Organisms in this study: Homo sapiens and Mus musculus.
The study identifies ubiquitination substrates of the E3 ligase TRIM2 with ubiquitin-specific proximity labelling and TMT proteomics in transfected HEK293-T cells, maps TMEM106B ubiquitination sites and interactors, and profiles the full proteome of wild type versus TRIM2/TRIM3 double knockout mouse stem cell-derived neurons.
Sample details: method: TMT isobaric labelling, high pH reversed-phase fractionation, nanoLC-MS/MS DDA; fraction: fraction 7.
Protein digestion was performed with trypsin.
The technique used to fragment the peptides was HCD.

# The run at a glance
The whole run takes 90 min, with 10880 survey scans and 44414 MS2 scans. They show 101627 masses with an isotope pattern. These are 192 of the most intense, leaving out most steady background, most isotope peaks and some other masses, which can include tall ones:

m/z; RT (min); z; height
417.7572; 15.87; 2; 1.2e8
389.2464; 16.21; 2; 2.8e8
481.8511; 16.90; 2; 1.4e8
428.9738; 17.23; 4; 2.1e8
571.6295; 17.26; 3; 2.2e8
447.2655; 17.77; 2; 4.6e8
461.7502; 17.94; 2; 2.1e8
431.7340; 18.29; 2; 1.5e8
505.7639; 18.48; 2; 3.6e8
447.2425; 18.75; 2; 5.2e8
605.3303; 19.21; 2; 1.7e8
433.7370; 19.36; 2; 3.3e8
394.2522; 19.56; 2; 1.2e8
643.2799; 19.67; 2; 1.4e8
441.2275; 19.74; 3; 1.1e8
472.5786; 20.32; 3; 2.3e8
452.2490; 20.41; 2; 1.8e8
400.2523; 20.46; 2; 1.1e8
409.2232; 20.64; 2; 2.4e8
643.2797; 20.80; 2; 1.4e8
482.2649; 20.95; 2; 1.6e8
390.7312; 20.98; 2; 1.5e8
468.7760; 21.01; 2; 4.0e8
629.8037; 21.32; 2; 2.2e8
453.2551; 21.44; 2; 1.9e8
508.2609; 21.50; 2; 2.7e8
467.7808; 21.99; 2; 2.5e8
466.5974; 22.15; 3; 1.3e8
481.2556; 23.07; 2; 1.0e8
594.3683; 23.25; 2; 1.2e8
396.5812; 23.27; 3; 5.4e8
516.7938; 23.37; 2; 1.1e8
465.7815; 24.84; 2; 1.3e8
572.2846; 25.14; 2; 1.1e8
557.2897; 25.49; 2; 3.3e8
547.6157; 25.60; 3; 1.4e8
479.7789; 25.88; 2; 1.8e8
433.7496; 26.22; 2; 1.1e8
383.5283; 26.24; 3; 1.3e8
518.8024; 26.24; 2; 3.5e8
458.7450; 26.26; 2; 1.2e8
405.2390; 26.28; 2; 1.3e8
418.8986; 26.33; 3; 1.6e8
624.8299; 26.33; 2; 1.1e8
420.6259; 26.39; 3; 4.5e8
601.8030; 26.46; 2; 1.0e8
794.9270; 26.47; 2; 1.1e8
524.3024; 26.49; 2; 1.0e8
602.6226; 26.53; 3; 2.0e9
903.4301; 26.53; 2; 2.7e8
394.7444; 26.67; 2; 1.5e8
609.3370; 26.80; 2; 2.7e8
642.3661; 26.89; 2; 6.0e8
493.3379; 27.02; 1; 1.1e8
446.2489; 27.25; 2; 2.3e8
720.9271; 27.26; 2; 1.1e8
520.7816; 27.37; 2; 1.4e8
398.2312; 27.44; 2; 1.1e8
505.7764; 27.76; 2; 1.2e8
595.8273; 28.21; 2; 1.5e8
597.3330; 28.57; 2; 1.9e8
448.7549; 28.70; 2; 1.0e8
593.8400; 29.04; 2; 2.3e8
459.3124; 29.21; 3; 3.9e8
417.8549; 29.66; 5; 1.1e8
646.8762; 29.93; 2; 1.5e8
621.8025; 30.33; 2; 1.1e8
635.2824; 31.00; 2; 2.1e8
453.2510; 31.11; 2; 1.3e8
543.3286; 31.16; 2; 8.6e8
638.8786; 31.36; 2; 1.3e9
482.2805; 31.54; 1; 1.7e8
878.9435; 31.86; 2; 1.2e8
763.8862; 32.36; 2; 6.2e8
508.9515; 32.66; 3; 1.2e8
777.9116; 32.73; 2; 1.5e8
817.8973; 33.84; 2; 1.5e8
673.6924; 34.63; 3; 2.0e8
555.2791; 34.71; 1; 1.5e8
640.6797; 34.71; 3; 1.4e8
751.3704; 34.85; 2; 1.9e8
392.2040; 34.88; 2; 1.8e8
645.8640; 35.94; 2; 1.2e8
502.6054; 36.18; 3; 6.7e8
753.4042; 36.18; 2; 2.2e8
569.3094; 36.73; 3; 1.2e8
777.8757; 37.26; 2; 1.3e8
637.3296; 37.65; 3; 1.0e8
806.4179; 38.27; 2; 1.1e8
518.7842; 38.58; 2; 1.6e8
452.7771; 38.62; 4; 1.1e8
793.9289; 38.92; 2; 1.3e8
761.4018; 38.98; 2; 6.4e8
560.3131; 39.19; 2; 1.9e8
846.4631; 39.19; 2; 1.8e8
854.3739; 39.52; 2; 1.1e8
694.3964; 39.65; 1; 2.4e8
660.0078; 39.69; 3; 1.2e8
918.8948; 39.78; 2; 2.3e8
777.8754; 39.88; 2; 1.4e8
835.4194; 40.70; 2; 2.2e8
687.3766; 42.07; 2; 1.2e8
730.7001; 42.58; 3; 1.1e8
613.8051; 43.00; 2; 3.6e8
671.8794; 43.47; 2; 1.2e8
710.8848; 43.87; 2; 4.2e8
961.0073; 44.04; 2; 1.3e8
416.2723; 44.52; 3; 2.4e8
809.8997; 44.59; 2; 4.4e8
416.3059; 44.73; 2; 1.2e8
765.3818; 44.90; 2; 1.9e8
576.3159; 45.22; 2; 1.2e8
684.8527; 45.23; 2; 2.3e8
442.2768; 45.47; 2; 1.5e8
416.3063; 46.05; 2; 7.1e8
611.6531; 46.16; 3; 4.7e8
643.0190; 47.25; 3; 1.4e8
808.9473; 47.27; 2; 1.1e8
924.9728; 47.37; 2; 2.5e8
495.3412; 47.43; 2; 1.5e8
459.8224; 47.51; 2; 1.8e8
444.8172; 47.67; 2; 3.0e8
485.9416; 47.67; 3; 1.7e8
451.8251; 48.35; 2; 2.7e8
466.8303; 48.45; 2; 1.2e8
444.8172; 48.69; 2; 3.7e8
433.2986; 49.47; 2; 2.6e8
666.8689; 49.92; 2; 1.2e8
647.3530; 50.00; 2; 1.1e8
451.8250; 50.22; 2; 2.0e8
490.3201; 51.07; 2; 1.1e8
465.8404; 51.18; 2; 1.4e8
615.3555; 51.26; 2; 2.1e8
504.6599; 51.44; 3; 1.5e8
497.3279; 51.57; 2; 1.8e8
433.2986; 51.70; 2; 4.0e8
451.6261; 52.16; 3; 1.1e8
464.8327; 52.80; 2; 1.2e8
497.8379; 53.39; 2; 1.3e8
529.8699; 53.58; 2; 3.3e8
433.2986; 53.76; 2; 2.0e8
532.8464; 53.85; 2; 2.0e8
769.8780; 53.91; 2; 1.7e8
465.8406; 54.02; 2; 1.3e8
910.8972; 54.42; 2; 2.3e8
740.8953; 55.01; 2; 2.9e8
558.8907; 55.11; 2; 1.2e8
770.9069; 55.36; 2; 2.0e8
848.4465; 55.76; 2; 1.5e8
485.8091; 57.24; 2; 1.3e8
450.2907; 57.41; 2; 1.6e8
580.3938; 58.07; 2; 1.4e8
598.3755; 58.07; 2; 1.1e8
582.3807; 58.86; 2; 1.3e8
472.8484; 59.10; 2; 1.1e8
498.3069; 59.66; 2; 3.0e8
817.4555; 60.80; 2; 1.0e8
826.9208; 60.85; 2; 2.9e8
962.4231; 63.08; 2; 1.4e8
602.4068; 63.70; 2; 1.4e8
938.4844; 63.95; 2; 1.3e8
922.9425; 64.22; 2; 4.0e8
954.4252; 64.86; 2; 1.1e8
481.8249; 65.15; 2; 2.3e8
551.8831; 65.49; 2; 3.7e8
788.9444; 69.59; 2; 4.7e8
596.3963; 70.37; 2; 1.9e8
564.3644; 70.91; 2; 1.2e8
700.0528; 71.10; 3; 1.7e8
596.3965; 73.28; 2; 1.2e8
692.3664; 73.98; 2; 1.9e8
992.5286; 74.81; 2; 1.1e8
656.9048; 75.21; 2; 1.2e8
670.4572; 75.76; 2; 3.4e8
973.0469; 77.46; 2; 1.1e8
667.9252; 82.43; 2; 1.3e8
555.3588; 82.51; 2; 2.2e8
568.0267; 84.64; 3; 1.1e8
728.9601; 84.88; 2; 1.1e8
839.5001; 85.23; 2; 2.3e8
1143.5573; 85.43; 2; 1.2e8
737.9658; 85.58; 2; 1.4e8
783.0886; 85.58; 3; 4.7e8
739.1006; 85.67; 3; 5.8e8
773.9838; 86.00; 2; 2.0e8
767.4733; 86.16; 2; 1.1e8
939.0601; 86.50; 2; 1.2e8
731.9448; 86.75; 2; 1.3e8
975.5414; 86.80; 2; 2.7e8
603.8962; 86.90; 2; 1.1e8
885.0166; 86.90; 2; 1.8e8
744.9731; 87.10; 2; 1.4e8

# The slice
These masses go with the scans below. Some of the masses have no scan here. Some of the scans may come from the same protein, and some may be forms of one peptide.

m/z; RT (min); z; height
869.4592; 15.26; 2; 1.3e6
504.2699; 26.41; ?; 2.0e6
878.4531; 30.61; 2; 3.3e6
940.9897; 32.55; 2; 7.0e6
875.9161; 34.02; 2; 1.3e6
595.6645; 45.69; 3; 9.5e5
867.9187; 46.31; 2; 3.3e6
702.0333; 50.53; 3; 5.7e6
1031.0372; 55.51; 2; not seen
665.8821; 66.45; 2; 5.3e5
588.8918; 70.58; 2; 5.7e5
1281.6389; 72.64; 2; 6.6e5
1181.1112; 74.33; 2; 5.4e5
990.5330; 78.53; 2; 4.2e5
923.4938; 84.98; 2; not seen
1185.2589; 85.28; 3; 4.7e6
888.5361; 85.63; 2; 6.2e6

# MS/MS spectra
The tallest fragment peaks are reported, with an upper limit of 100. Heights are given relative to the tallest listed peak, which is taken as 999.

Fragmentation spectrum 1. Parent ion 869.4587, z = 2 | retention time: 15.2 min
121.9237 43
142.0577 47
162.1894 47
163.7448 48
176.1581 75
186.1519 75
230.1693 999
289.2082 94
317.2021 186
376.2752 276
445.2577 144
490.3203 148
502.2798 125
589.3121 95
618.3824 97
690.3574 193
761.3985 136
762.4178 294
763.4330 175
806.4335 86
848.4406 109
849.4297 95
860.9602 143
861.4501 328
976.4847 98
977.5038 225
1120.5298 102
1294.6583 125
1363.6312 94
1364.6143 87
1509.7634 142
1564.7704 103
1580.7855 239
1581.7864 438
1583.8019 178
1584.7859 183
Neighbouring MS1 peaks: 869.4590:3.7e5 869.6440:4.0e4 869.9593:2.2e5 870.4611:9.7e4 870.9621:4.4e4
Putative peptide: [+229.1629]-SQGSTASQGSQNK[+229.1629]
P(correct): 0.99
Not ruled out: none close
From: Aurora kinase B (Aurkb, O70126)
Marked peaks: [(376.2752, "y1"), (490.3203, "y2"), (618.3824, "y3"), (762.4178, "y5"), (977.5038, "y7"), (317.2021, "b1"), (445.2577, "b2"), (502.2798, "b3"), (589.3121, "b4"), (690.3574, "b5"), (761.3985, "b6"), (848.4406, "b7"), (976.4847, "b8"), (1120.5298, "b10"), (289.2082, "a1"), (860.9602, "prec-NH3(2+)"), (230.1693, "cleaved tag")]

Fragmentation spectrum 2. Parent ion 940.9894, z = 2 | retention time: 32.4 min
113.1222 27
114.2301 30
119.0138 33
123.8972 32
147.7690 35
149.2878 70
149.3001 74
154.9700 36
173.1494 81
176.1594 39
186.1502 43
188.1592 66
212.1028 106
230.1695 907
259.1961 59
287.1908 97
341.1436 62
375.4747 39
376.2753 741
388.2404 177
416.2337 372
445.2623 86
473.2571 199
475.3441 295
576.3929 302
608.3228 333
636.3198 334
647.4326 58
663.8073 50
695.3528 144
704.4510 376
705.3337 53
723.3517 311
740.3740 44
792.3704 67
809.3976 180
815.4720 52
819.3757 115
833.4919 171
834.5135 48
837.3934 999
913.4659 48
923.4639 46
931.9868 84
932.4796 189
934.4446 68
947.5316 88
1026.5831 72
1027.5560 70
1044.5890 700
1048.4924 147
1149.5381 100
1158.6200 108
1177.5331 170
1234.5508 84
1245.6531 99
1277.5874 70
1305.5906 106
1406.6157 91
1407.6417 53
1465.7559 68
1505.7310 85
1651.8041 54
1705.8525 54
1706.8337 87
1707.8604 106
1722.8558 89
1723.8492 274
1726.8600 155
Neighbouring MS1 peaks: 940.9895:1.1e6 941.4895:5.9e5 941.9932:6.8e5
Putative peptide: [+229.1629]-GEGYSNPNEGATVK[+229.1629]
P(correct): 0.99
Not ruled out: none close
From: Peptidyl-prolyl cis-trans isomerase FKBP5 (Fkbp5, Q64378)
Marked peaks: [(376.2753, "y1"), (475.3441, "y2"), (576.3929, "y3"), (647.4326, "y4"), (704.4510, "y5"), (833.4919, "y6"), (947.5316, "y7"), (1044.5890, "y8"), (1158.6200, "y9"), (1245.6531, "y10"), (1465.7559, "y12"), (287.1908, "b1"), (416.2337, "b2"), (473.2571, "b3"), (636.3198, "b4"), (723.3517, "b5"), (837.3934, "b6"), (934.4446, "b7"), (1048.4924, "b8"), (1177.5331, "b9"), (1234.5508, "b10"), (1305.5906, "b11"), (815.4720, "y6-H2O"), (1026.5831, "y8-H2O"), (1027.5560, "y8-NH3"), (705.3337, "b5-H2O"), (819.3757, "b6-H2O"), (259.1961, "a1"), (388.2404, "a2"), (445.2623, "a3"), (608.3228, "a4"), (695.3528, "a5"), (809.3976, "a6"), (1149.5381, "a9"), (1277.5874, "a11"), (931.9868, "prec-H2O(2+)"), (932.4796, "prec-NH3(2+)"), (212.1028, "int(NP)"), (341.1436, "int(PNE)"), (230.1695, "cleaved tag")]

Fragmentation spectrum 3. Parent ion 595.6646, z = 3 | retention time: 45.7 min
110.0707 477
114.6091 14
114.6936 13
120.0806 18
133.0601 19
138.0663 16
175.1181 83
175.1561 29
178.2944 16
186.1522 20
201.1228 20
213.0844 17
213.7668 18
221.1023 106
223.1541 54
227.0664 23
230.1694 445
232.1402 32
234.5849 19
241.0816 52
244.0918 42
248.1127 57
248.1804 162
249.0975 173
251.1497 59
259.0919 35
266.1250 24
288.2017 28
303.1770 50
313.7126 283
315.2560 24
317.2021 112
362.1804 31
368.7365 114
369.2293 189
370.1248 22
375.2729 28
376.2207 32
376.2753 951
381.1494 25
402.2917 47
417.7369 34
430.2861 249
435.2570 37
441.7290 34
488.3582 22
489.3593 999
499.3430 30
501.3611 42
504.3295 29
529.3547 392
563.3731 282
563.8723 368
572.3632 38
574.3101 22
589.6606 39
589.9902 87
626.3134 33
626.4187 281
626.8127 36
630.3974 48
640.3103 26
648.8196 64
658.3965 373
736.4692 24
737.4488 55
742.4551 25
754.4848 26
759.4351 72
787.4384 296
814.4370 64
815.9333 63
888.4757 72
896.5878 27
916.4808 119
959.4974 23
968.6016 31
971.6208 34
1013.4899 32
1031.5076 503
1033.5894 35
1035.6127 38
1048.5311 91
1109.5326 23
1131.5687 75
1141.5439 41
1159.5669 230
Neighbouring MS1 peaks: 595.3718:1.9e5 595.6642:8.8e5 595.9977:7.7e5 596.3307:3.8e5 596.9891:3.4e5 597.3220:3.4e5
Putative peptide: [+229.1629]-SLVEEEDQHLK[+229.1629]
P(correct): 0.99
Not ruled out: none close
From: Kelch-like protein 13 (Klhl13, Q80TF4)
Marked peaks: [(376.2753, "y1"), (489.3593, "y2"), (626.4187, "y3"), (313.7126, "y3(2+)"), (435.2570, "y5(2+)"), (317.2021, "b1"), (430.2861, "b2"), (529.3547, "b3"), (658.3965, "b4"), (787.4384, "b5"), (916.4808, "b6"), (1031.5076, "b7"), (1159.5669, "b8"), (648.8196, "b9(2+)"), (736.4692, "y4-H2O"), (737.4488, "y4-NH3"), (369.2293, "y4-NH3(2+)"), (1013.4899, "b7-H2O"), (402.2917, "a2"), (501.3611, "a3"), (630.3974, "a4"), (1131.5687, "a8"), (589.6606, "prec-H2O(3+)"), (589.9902, "prec-NH3(3+)"), (223.1541, "int(HL-CO)"), (241.0816, "int(EE-H2O)"), (244.0918, "int(DQ)"), (251.1497, "int(HL)"), (259.0919, "int(EE)"), (266.1250, "int(QH)"), (381.1494, "int(DQH)"), (110.0707, "imm(H)"), (230.1694, "cleaved tag")]

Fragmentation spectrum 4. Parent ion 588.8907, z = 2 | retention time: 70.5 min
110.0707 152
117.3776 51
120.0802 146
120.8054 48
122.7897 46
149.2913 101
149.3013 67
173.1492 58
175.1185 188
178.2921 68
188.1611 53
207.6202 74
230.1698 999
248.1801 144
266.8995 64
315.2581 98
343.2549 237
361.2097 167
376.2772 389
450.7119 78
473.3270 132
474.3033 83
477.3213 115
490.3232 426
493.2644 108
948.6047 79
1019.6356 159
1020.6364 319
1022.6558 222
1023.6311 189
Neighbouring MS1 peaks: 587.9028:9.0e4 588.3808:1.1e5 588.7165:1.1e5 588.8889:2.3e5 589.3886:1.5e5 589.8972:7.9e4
Putative peptide: none found

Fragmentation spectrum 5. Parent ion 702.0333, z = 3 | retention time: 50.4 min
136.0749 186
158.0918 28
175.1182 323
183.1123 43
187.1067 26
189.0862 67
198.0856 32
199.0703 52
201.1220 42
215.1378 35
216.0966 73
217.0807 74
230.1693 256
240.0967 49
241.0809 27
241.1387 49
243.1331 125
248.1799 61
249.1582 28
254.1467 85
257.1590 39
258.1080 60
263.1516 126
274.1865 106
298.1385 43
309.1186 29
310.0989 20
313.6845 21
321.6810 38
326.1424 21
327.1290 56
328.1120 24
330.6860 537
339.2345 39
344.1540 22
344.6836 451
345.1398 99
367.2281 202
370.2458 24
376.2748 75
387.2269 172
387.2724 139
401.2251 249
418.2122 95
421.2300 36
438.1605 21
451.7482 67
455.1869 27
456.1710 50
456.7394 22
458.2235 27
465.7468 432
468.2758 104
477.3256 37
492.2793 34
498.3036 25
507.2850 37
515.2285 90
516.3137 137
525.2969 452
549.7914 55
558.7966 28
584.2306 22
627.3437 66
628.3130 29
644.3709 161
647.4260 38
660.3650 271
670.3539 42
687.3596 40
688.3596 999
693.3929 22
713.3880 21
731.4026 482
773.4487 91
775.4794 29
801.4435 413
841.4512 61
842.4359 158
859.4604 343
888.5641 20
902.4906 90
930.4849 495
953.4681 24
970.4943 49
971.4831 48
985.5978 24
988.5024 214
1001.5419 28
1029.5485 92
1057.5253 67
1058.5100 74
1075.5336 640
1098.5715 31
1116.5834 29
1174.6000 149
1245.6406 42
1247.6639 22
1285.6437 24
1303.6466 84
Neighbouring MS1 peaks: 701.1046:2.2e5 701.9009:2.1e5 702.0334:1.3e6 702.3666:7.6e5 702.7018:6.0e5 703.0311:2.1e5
Putative peptide: [+229.1629]-HTGYLEVSEQSQELVR
P(correct): 0.99
Not ruled out: none close
From: tRNA methyltransferase 10 homolog C (Trmt10c, Q3UFY8)
Marked peaks: [(175.1182, "y1"), (274.1865, "y2"), (387.2724, "y3"), (516.3137, "y4"), (644.3709, "y5"), (731.4026, "y6"), (859.4604, "y7"), (988.5024, "y8"), (1075.5336, "y9"), (1174.6000, "y10"), (1303.6466, "y11"), (367.2281, "b1"), (468.2758, "b2"), (525.2969, "b3"), (263.1516, "b3(2+)"), (688.3596, "b4"), (344.6836, "b4(2+)"), (801.4435, "b5"), (401.2251, "b5(2+)"), (930.4849, "b6"), (465.7468, "b6(2+)"), (1029.5485, "b7"), (1116.5834, "b8"), (558.7966, "b8(2+)"), (158.0918, "y1-NH3"), (257.1590, "y2-NH3"), (370.2458, "y3-NH3"), (498.3036, "y4-H2O"), (627.3437, "y5-NH3"), (313.6845, "y5-H2O(2+)"), (713.3880, "y6-H2O"), (841.4512, "y7-H2O"), (842.4359, "y7-NH3"), (421.2300, "y7-H2O(2+)"), (970.4943, "y8-H2O"), (971.4831, "y8-NH3"), (1057.5253, "y9-H2O"), (1058.5100, "y9-NH3"), (1285.6437, "y11-H2O"), (507.2850, "b3-H2O"), (254.1467, "b3-H2O(2+)"), (670.3539, "b4-H2O"), (456.7394, "b6-H2O(2+)"), (1098.5715, "b8-H2O"), (549.7914, "b8-H2O(2+)"), (339.2345, "a1"), (660.3650, "a4"), (773.4487, "a5"), (902.4906, "a6"), (187.1067, "int(VS)"), (189.0862, "int(SE-CO)"), (198.0856, "int(QS-H2O)"), (199.0703, "int(SE-H2O)"), (215.1378, "int(LE-CO)"), (216.0966, "int(QS)"), (217.0807, "int(SE)"), (240.0967, "int(EQ-H2O)"), (243.1331, "int(LE)"), (258.1080, "int(EQ)"), (326.1424, "int(QSQ-H2O)"), (327.1290, "int(SEQ-H2O)"), (344.1540, "int(QSQ)"), (345.1398, "int(SEQ)"), (458.2235, "int(SQEL)"), (136.0749, "imm(Y)"), (230.1693, "cleaved tag")]

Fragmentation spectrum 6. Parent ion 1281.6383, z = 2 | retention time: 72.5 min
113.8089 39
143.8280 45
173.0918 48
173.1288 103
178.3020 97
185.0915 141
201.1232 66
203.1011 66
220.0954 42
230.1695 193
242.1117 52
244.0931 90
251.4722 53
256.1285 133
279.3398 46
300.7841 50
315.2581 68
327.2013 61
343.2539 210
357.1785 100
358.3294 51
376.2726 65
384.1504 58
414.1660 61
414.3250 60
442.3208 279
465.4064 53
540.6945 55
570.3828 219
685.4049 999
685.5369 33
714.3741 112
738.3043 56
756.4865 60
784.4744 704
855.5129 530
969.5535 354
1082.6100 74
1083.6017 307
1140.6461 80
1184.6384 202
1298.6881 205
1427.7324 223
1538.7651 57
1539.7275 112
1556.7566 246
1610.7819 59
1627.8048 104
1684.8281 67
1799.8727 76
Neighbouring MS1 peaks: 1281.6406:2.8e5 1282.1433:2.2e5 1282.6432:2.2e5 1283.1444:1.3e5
Putative peptide: [+229.1629]-LVQDVANNTNEEAGDGTTTATVL
P(correct): 0.99
Not ruled out: none close
From: 60 kDa heat shock protein, mitochondrial (Hspd1, P63038)
Marked peaks: [(343.2539, "b1"), (442.3208, "b2"), (570.3828, "b3"), (685.4049, "b4"), (784.4744, "b5"), (855.5129, "b6"), (969.5535, "b7"), (1083.6017, "b8"), (1184.6384, "b9"), (1298.6881, "b10"), (1427.7324, "b11"), (1556.7566, "b12"), (1627.8048, "b13"), (1684.8281, "b14"), (1799.8727, "b15"), (1538.7651, "b12-H2O"), (1539.7275, "b12-NH3"), (1610.7819, "b13-NH3"), (315.2581, "a1"), (414.3250, "a2"), (173.0918, "int(TA)"), (173.1288, "int(TV-CO)"), (185.0915, "int(TT-H2O)"), (201.1232, "int(TV)"), (203.1011, "int(TT)"), (244.0931, "int(QD)"), (230.1695, "cleaved tag")]

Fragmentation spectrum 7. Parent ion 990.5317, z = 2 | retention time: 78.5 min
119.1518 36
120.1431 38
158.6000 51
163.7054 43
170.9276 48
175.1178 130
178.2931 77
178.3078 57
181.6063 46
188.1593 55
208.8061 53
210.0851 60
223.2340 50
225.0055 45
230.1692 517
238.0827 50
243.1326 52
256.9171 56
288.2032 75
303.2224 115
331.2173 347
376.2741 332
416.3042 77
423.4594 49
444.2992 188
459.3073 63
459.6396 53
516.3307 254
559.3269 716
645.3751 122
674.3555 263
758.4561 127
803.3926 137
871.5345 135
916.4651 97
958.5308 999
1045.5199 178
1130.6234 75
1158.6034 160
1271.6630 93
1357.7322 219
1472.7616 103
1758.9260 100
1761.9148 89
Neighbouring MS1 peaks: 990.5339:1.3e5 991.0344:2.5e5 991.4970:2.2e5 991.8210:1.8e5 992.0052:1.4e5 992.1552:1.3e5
Putative peptide: [+229.1629]-TLN[+0.9840]DELEIIEGM[+15.9949]K[+229.1629]
P(correct): 0.99
Not ruled out: none close
From: 60 kDa heat shock protein, mitochondrial (Hspd1, P63038)
Marked peaks: [(376.2741, "y1"), (331.2173, "b1"), (444.2992, "b2"), (559.3269, "b3"), (674.3555, "b4"), (803.3926, "b5"), (1045.5199, "b7"), (1158.6034, "b8"), (459.3073, "y2-CH4SO"), (516.3307, "y3-CH4SO"), (645.3751, "y4-CH4SO"), (758.4561, "y5-CH4SO"), (871.5345, "y6-CH4SO"), (1357.7322, "y10-CH4SO"), (1472.7616, "y11-CH4SO"), (303.2224, "a1"), (416.3042, "a2"), (958.5308, "prec-CH4SO(2+)"), (230.1692, "cleaved tag")]

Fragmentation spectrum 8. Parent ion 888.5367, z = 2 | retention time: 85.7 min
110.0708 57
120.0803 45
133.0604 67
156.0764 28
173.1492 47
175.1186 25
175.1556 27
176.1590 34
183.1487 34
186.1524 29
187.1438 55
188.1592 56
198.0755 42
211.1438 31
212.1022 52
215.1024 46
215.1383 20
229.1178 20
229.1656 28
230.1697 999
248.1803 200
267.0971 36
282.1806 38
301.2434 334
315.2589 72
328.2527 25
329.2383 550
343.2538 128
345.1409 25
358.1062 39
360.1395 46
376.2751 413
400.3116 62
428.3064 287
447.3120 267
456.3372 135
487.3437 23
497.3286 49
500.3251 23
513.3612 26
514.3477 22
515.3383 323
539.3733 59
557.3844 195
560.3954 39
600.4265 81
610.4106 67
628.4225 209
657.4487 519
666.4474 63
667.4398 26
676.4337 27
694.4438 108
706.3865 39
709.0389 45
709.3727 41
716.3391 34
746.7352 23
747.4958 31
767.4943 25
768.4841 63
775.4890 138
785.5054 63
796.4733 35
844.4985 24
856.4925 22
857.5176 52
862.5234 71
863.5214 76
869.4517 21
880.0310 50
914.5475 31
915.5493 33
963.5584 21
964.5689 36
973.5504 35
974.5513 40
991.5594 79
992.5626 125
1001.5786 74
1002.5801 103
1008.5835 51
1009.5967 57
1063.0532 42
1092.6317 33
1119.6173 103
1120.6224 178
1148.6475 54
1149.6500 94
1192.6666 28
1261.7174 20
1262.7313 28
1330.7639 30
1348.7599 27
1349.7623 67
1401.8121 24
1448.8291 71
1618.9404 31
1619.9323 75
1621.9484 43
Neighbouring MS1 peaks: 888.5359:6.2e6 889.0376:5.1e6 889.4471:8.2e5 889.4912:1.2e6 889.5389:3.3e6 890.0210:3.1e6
Putative peptide: [+229.1629]-VVSLFSEQPLAK[+229.1629]
P(correct): 0.99
Not ruled out: none close
From: Small ribosomal subunit protein mS33 (Mrps33, Q9D2R8)
Marked peaks: [(376.2751, "y1"), (447.3120, "y2"), (560.3954, "y3"), (657.4487, "y4"), (785.5054, "y5"), (914.5475, "y6"), (1001.5786, "y7"), (1148.6475, "y8"), (1348.7599, "y10"), (329.2383, "b1"), (428.3064, "b2"), (515.3383, "b3"), (628.4225, "b4"), (775.4890, "b5"), (862.5234, "b6"), (991.5594, "b7"), (1119.6173, "b8"), (768.4841, "y5-NH3"), (1330.7639, "y10-H2O"), (497.3286, "b3-H2O"), (610.4106, "b4-H2O"), (973.5504, "b7-H2O"), (301.2434, "a1"), (400.3116, "a2"), (487.3437, "a3"), (600.4265, "a4"), (747.4958, "a5"), (183.1487, "int(PL-CO)"), (211.1438, "int(PL)"), (282.1806, "int(PLA)"), (345.1409, "int(SEQ)"), (120.0803, "imm(F)"), (230.1697, "cleaved tag"), (863.5214, "b6 iso1"), (915.5493, "y6 iso1"), (974.5513, "b7-H2O iso1")]

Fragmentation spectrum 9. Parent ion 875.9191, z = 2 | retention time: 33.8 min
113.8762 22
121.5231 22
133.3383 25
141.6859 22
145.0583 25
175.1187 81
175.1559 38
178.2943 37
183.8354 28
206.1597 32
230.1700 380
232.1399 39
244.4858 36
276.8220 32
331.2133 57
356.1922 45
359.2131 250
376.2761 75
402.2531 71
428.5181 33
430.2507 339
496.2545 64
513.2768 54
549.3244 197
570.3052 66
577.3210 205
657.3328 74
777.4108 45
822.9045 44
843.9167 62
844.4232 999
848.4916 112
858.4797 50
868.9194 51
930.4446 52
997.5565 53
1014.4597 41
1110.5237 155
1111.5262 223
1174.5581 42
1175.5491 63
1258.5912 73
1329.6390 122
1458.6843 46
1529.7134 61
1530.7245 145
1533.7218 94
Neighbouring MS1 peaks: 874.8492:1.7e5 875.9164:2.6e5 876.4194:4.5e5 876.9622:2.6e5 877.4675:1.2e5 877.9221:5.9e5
Putative peptide: [+229.1629]-EAFPM[+15.9949]GSESGPPSGR
P(correct): 0.99
Not ruled out: none close
From: Splicing regulator ARVCF (Arvcf, P98203)
Marked peaks: [(175.1187, "y1"), (232.1399, "y2"), (513.2768, "y5"), (570.3052, "y6"), (657.3328, "y7"), (930.4446, "y10"), (359.2131, "b1"), (430.2507, "b2"), (577.3210, "b3"), (496.2545, "y5-NH3"), (1110.5237, "y12-CH4SO"), (1174.5581, "b10-CH4SO"), (331.2133, "a1"), (402.2531, "a2"), (549.3244, "a3"), (843.9167, "prec-CH4SO(2+)"), (230.1700, "cleaved tag")]

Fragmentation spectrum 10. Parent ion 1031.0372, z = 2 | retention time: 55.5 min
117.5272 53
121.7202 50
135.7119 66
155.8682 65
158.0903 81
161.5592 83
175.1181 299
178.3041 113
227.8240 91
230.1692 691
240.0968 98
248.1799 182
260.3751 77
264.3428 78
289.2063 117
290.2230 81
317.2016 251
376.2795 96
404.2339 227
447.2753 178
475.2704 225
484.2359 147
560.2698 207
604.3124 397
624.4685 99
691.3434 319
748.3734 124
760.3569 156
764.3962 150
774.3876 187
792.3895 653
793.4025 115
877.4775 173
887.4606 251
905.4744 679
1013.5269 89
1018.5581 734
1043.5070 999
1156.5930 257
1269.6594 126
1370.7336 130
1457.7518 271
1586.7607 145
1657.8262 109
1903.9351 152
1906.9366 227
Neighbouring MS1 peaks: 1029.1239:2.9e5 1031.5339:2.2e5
Putative peptide: [+229.1629]-SSAESTLLPSVAEQQER
P(correct): 0.99
Not ruled out: none close
From: Transcription termination factor 3, mitochondrial (Mterf3, Q8R3J4)
Marked peaks: [(175.1181, "y1"), (760.3569, "y6"), (1043.5070, "y9"), (1156.5930, "y10"), (1370.7336, "y12"), (1457.7518, "y13"), (1657.8262, "y15"), (317.2016, "b1"), (404.2339, "b2"), (475.2704, "b3"), (604.3124, "b4"), (691.3434, "b5"), (792.3895, "b6"), (905.4744, "b7"), (1018.5581, "b8"), (158.0903, "y1-NH3"), (774.3876, "b6-H2O"), (887.4606, "b7-H2O"), (289.2063, "a1"), (447.2753, "a3"), (764.3962, "a6"), (877.4775, "a7"), (484.2359, "int(PSVAE)"), (230.1692, "cleaved tag")]

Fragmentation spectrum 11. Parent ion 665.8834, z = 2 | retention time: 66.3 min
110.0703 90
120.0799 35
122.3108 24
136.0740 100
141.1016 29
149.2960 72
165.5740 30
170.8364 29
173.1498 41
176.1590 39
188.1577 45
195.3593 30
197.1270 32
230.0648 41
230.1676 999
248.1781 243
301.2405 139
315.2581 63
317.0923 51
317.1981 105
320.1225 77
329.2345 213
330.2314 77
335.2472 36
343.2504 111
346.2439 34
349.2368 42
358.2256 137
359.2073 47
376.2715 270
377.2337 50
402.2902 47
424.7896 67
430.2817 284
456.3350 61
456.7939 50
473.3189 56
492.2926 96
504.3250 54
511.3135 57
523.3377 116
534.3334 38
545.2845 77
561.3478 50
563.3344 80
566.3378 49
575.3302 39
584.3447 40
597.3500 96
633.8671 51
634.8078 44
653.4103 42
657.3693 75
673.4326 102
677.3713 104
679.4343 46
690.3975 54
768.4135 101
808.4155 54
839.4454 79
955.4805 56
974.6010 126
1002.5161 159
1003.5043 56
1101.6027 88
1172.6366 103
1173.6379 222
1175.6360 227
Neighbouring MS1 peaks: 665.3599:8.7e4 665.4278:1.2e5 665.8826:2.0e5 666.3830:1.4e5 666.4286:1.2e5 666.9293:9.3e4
Putative peptide: [+229.1629]-VYANMFK[+229.1629]
P(correct): 0.98
Not ruled out: none close
From: Peptidyl-prolyl cis-trans isomerase FKBP5 (Fkbp5, Q64378)
Marked peaks: [(376.2715, "y1"), (523.3377, "y2"), (768.4135, "y4"), (839.4454, "y5"), (1002.5161, "y6"), (329.2345, "b1"), (492.2926, "b2"), (563.3344, "b3"), (677.3713, "b4"), (808.4155, "b5"), (955.4805, "b6"), (301.2405, "a1"), (657.3693, "prec-NH3(2+)"), (120.0799, "imm(F)"), (136.0740, "imm(Y)"), (230.1676, "cleaved tag")]

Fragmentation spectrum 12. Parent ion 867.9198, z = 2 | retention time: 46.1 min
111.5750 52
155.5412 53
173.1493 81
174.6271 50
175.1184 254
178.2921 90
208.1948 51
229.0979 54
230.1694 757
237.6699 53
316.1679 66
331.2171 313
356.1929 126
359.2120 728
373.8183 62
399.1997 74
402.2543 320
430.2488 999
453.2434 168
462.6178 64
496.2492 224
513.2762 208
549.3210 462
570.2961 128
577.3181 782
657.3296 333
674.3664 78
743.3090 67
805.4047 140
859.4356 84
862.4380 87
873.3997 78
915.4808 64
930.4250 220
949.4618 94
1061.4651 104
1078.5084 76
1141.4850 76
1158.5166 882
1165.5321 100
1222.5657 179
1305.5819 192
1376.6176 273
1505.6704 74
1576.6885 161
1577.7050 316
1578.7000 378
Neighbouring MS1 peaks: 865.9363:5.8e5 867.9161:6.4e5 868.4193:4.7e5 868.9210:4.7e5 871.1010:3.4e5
Compared with scan 9, this peptide measures about 16.00 Da lighter. The peaks in common include that scan's b1, b2, b3, y1, y5, y6, y7 and y10.
Putative peptide: [+229.1629]-EAFPMGSESGPPSGR
P(correct): 0.99
Not ruled out: none close
From: Splicing regulator ARVCF (Arvcf, P98203)
Marked peaks: [(175.1184, "y1"), (513.2762, "y5"), (570.2961, "y6"), (657.3296, "y7"), (873.3997, "y9"), (930.4250, "y10"), (1061.4651, "y11"), (1158.5166, "y12"), (1305.5819, "y13"), (1376.6176, "y14"), (359.2120, "b1"), (430.2488, "b2"), (577.3181, "b3"), (674.3664, "b4"), (805.4047, "b5"), (862.4380, "b6"), (949.4618, "b7"), (1078.5084, "b8"), (1165.5321, "b9"), (1222.5657, "b10"), (399.1997, "y4-NH3"), (496.2492, "y5-NH3"), (1141.4850, "y12-NH3"), (331.2171, "a1"), (402.2543, "a2"), (549.3210, "a3"), (229.0979, "int(PM)"), (230.1694, "cleaved tag")]

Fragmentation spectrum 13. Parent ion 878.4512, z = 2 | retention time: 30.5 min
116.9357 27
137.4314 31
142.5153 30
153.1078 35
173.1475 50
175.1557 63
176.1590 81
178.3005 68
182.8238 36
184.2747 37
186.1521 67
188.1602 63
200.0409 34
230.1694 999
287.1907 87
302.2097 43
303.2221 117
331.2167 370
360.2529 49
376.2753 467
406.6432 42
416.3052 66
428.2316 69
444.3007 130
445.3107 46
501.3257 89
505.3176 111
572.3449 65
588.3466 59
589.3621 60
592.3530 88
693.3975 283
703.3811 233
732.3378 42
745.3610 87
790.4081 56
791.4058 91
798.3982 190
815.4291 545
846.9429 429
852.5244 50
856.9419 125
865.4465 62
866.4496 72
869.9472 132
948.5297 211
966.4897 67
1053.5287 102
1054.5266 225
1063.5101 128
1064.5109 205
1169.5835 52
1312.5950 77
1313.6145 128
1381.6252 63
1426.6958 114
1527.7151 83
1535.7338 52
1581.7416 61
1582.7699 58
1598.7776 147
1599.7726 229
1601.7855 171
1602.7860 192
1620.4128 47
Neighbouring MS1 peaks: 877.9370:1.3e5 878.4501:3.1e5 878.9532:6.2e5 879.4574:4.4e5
Putative peptide: [+229.1629]-TLGSDSTGDTSEK[+229.1629]
P(correct): 0.99
Not ruled out: none close
From: Splicing regulator ARVCF (Arvcf, P98203)
Marked peaks: [(376.2753, "y1"), (505.3176, "y2"), (592.3530, "y3"), (693.3975, "y4"), (865.4465, "y6"), (966.4897, "y7"), (1053.5287, "y8"), (1312.5950, "y11"), (331.2167, "b1"), (444.3007, "b2"), (501.3257, "b3"), (588.3466, "b4"), (703.3811, "b5"), (790.4081, "b6"), (1063.5101, "b9"), (791.4058, "y5-NH3"), (303.2221, "a1"), (416.3052, "a2"), (869.9472, "prec-NH3(2+)"), (230.1694, "cleaved tag")]

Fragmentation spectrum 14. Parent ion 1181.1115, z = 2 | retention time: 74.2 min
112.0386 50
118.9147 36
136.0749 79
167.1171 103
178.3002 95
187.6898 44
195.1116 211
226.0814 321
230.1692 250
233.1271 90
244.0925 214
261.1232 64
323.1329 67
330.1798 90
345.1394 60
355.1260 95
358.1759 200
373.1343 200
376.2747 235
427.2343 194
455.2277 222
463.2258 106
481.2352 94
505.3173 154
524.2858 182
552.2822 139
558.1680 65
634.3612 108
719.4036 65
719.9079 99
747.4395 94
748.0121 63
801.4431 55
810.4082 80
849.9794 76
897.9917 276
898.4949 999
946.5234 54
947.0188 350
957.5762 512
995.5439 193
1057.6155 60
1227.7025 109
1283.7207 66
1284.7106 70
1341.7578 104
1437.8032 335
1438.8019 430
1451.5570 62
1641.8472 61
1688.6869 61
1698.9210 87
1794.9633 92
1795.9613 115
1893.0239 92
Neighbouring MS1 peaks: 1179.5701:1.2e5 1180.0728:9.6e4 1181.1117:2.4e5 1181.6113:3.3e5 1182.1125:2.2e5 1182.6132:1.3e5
Putative peptide: [+42.0106]-SNEPPPPYPGGPTAPLLEEK[+229.1629]
P(correct): 0.99
Not ruled out: none close
From: Cell death-inducing p53-target protein 1 (Cdip1, Q9DB75)
Marked peaks: [(376.2747, "y1"), (505.3173, "y2"), (634.3612, "y3"), (747.4395, "y4"), (957.5762, "y6"), (1283.7207, "y10"), (1437.8032, "y12"), (719.4036, "y12(2+)"), (1794.9633, "y15"), (897.9917, "y15(2+)"), (946.5234, "y16(2+)"), (244.0925, "b2"), (373.1343, "b3"), (226.0814, "b2-H2O"), (355.1260, "b3-H2O"), (345.1394, "a3"), (358.1759, "int(PPY)"), (455.2277, "int(PPPY)"), (481.2352, "int(PGGPTA)"), (552.2822, "int(PPPPY)"), (136.0749, "imm(Y)"), (230.1692, "cleaved tag"), (719.9079, "y12(2+) iso1"), (1438.8019, "y12 iso1"), (1795.9613, "y15 iso1")]

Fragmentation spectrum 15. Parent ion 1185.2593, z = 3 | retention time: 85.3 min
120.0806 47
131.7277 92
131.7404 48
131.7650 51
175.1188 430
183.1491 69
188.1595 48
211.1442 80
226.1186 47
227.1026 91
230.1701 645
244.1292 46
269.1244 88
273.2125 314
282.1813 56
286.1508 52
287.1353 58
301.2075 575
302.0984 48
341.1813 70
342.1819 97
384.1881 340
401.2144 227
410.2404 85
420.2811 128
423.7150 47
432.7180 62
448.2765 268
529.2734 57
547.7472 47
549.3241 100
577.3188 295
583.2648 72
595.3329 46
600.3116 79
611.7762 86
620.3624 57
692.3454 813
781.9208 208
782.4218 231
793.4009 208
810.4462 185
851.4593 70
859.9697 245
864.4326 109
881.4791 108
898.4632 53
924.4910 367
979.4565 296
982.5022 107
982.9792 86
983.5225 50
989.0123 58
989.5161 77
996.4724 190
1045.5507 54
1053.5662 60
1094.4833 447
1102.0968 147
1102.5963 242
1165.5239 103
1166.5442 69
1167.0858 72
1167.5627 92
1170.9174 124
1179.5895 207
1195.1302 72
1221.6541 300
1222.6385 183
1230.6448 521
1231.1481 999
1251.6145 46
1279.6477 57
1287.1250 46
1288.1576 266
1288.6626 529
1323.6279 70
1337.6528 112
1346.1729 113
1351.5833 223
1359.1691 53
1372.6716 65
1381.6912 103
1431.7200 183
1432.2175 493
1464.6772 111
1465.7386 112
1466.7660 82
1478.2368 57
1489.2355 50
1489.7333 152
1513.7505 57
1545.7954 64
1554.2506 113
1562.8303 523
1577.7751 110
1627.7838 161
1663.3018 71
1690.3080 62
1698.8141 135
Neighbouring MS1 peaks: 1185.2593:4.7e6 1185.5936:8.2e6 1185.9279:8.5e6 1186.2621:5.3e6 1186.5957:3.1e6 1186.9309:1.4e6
Putative peptide: [+229.1629]-AFEDTADDAGELIEERPPFPAATAPLAQPER
P(correct): 0.99
Not ruled out: none close
From: Splicing regulator ARVCF (Arvcf, P98203)
Marked peaks: [(175.1188, "y1"), (401.2144, "y3"), (529.2734, "y4"), (600.3116, "y5"), (810.4462, "y7"), (881.4791, "y8"), (1053.5662, "y10"), (1221.6541, "y12"), (1562.8303, "y15"), (781.9208, "y15(2+)"), (859.9697, "y16(2+)"), (924.4910, "y17(2+)"), (989.0123, "y18(2+)"), (1045.5507, "y19(2+)"), (1102.0968, "y20(2+)"), (1195.1302, "y22(2+)"), (1230.6448, "y23(2+)"), (1288.1576, "y24(2+)"), (1431.7200, "y27(2+)"), (1489.2355, "y28(2+)"), (301.2075, "b1"), (448.2765, "b2"), (577.3188, "b3"), (692.3454, "b4"), (793.4009, "b5"), (864.4326, "b6"), (979.4565, "b7"), (1094.4833, "b8"), (1165.5239, "b9"), (1351.5833, "b11"), (1464.6772, "b12"), (996.4724, "b16(2+)"), (1372.6716, "b24(2+)"), (286.1508, "y2-H2O"), (287.1353, "y2-NH3"), (384.1881, "y3-NH3"), (1545.7954, "y15-NH3"), (851.4593, "y16-NH3(2+)"), (1279.6477, "y24-NH3(2+)"), (273.2125, "a1"), (420.2811, "a2"), (549.3241, "a3"), (1179.5895, "prec-NH3(3+)"), (183.1491, "int(PL-CO)"), (211.1442, "int(PL)"), (226.1186, "int(QP)"), (227.1026, "int(PE)"), (244.1292, "int(AAT)"), (282.1813, "int(APL)"), (302.0984, "int(ADD)"), (341.1813, "int(PAAT)"), (342.1819, "int(PPF)"), (410.2404, "int(PLAQ)"), (120.0806, "imm(F)"), (230.1701, "cleaved tag"), (782.4218, "y15(2+) iso1"), (989.5161, "y18(2+) iso1"), (1102.5963, "y20(2+) iso1"), (1231.1481, "y23(2+) iso1"), (1288.6626, "y24(2+) iso1"), (1432.2175, "y27(2+) iso1"), (1489.7333, "y28(2+) iso1")]

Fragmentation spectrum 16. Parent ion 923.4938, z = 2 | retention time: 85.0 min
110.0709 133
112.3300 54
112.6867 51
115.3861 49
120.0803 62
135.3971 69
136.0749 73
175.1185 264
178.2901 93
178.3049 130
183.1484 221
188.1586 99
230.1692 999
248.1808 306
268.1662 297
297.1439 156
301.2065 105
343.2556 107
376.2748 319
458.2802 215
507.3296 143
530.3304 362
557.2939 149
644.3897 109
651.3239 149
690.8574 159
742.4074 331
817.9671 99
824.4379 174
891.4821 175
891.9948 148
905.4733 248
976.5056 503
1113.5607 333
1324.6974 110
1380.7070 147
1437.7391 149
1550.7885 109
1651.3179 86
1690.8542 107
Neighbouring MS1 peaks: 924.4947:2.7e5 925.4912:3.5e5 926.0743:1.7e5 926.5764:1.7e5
Putative peptide: no reliable match

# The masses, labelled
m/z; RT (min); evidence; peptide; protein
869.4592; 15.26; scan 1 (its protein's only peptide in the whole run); [+229.1629]-SQGSTASQGSQNK[+229.1629]; Aurkb (rests on one peptide)
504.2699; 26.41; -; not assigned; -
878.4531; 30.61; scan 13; [+229.1629]-TLGSDSTGDTSEK[+229.1629]; Arvcf
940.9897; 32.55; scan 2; [+229.1629]-GEGYSNPNEGATVK[+229.1629]; Fkbp5
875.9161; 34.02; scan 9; [+229.1629]-EAFPM[+15.9949]GSESGPPSGR; Arvcf
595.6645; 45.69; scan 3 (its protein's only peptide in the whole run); [+229.1629]-SLVEEEDQHLK[+229.1629]; Klhl13 (rests on one peptide)
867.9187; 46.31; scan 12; [+229.1629]-EAFPMGSESGPPSGR; Arvcf
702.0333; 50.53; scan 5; [+229.1629]-HTGYLEVSEQSQELVR; Trmt10c
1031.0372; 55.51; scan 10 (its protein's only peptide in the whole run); [+229.1629]-SSAESTLLPSVAEQQER; Mterf3 (rests on one peptide)
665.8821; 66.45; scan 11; [+229.1629]-VYANMFK[+229.1629]; Fkbp5
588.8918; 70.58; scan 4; not assigned; -
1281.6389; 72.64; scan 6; [+229.1629]-LVQDVANNTNEEAGDGTTTATVL; Hspd1
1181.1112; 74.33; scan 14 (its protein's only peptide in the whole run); [+42.0106]-SNEPPPPYPGGPTAPLLEEK[+229.1629]; Cdip1 (rests on one peptide)
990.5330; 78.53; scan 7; [+229.1629]-TLN[+0.9840]DELEIIEGM[+15.9949]K[+229.1629]; Hspd1
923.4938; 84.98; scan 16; not assigned; -
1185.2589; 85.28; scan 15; [+229.1629]-AFEDTADDAGELIEERPPFPAATAPLAQPER; Arvcf
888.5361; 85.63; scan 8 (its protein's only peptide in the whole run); [+229.1629]-VVSLFSEQPLAK[+229.1629]; Mrps33 (rests on one peptide)

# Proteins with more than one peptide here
- Scans 2 and 11: 2 peptides of Peptidyl-prolyl cis-trans isomerase FKBP5 (Fkbp5, Q64378). These scans cover residues 156-169 and 408-414 of its 456 residues.
- Scans 6 and 7: 2 peptides of 60 kDa heat shock protein, mitochondrial (Hspd1, P63038). These scans cover residues 97-119 and 206-218 of its 573 residues.
- Scans 9, 12, 13 and 15: 3 peptides of Splicing regulator ARVCF (Arvcf, P98203). These scans cover residues 236-250, 302-332 and 911-923 of its 962 residues.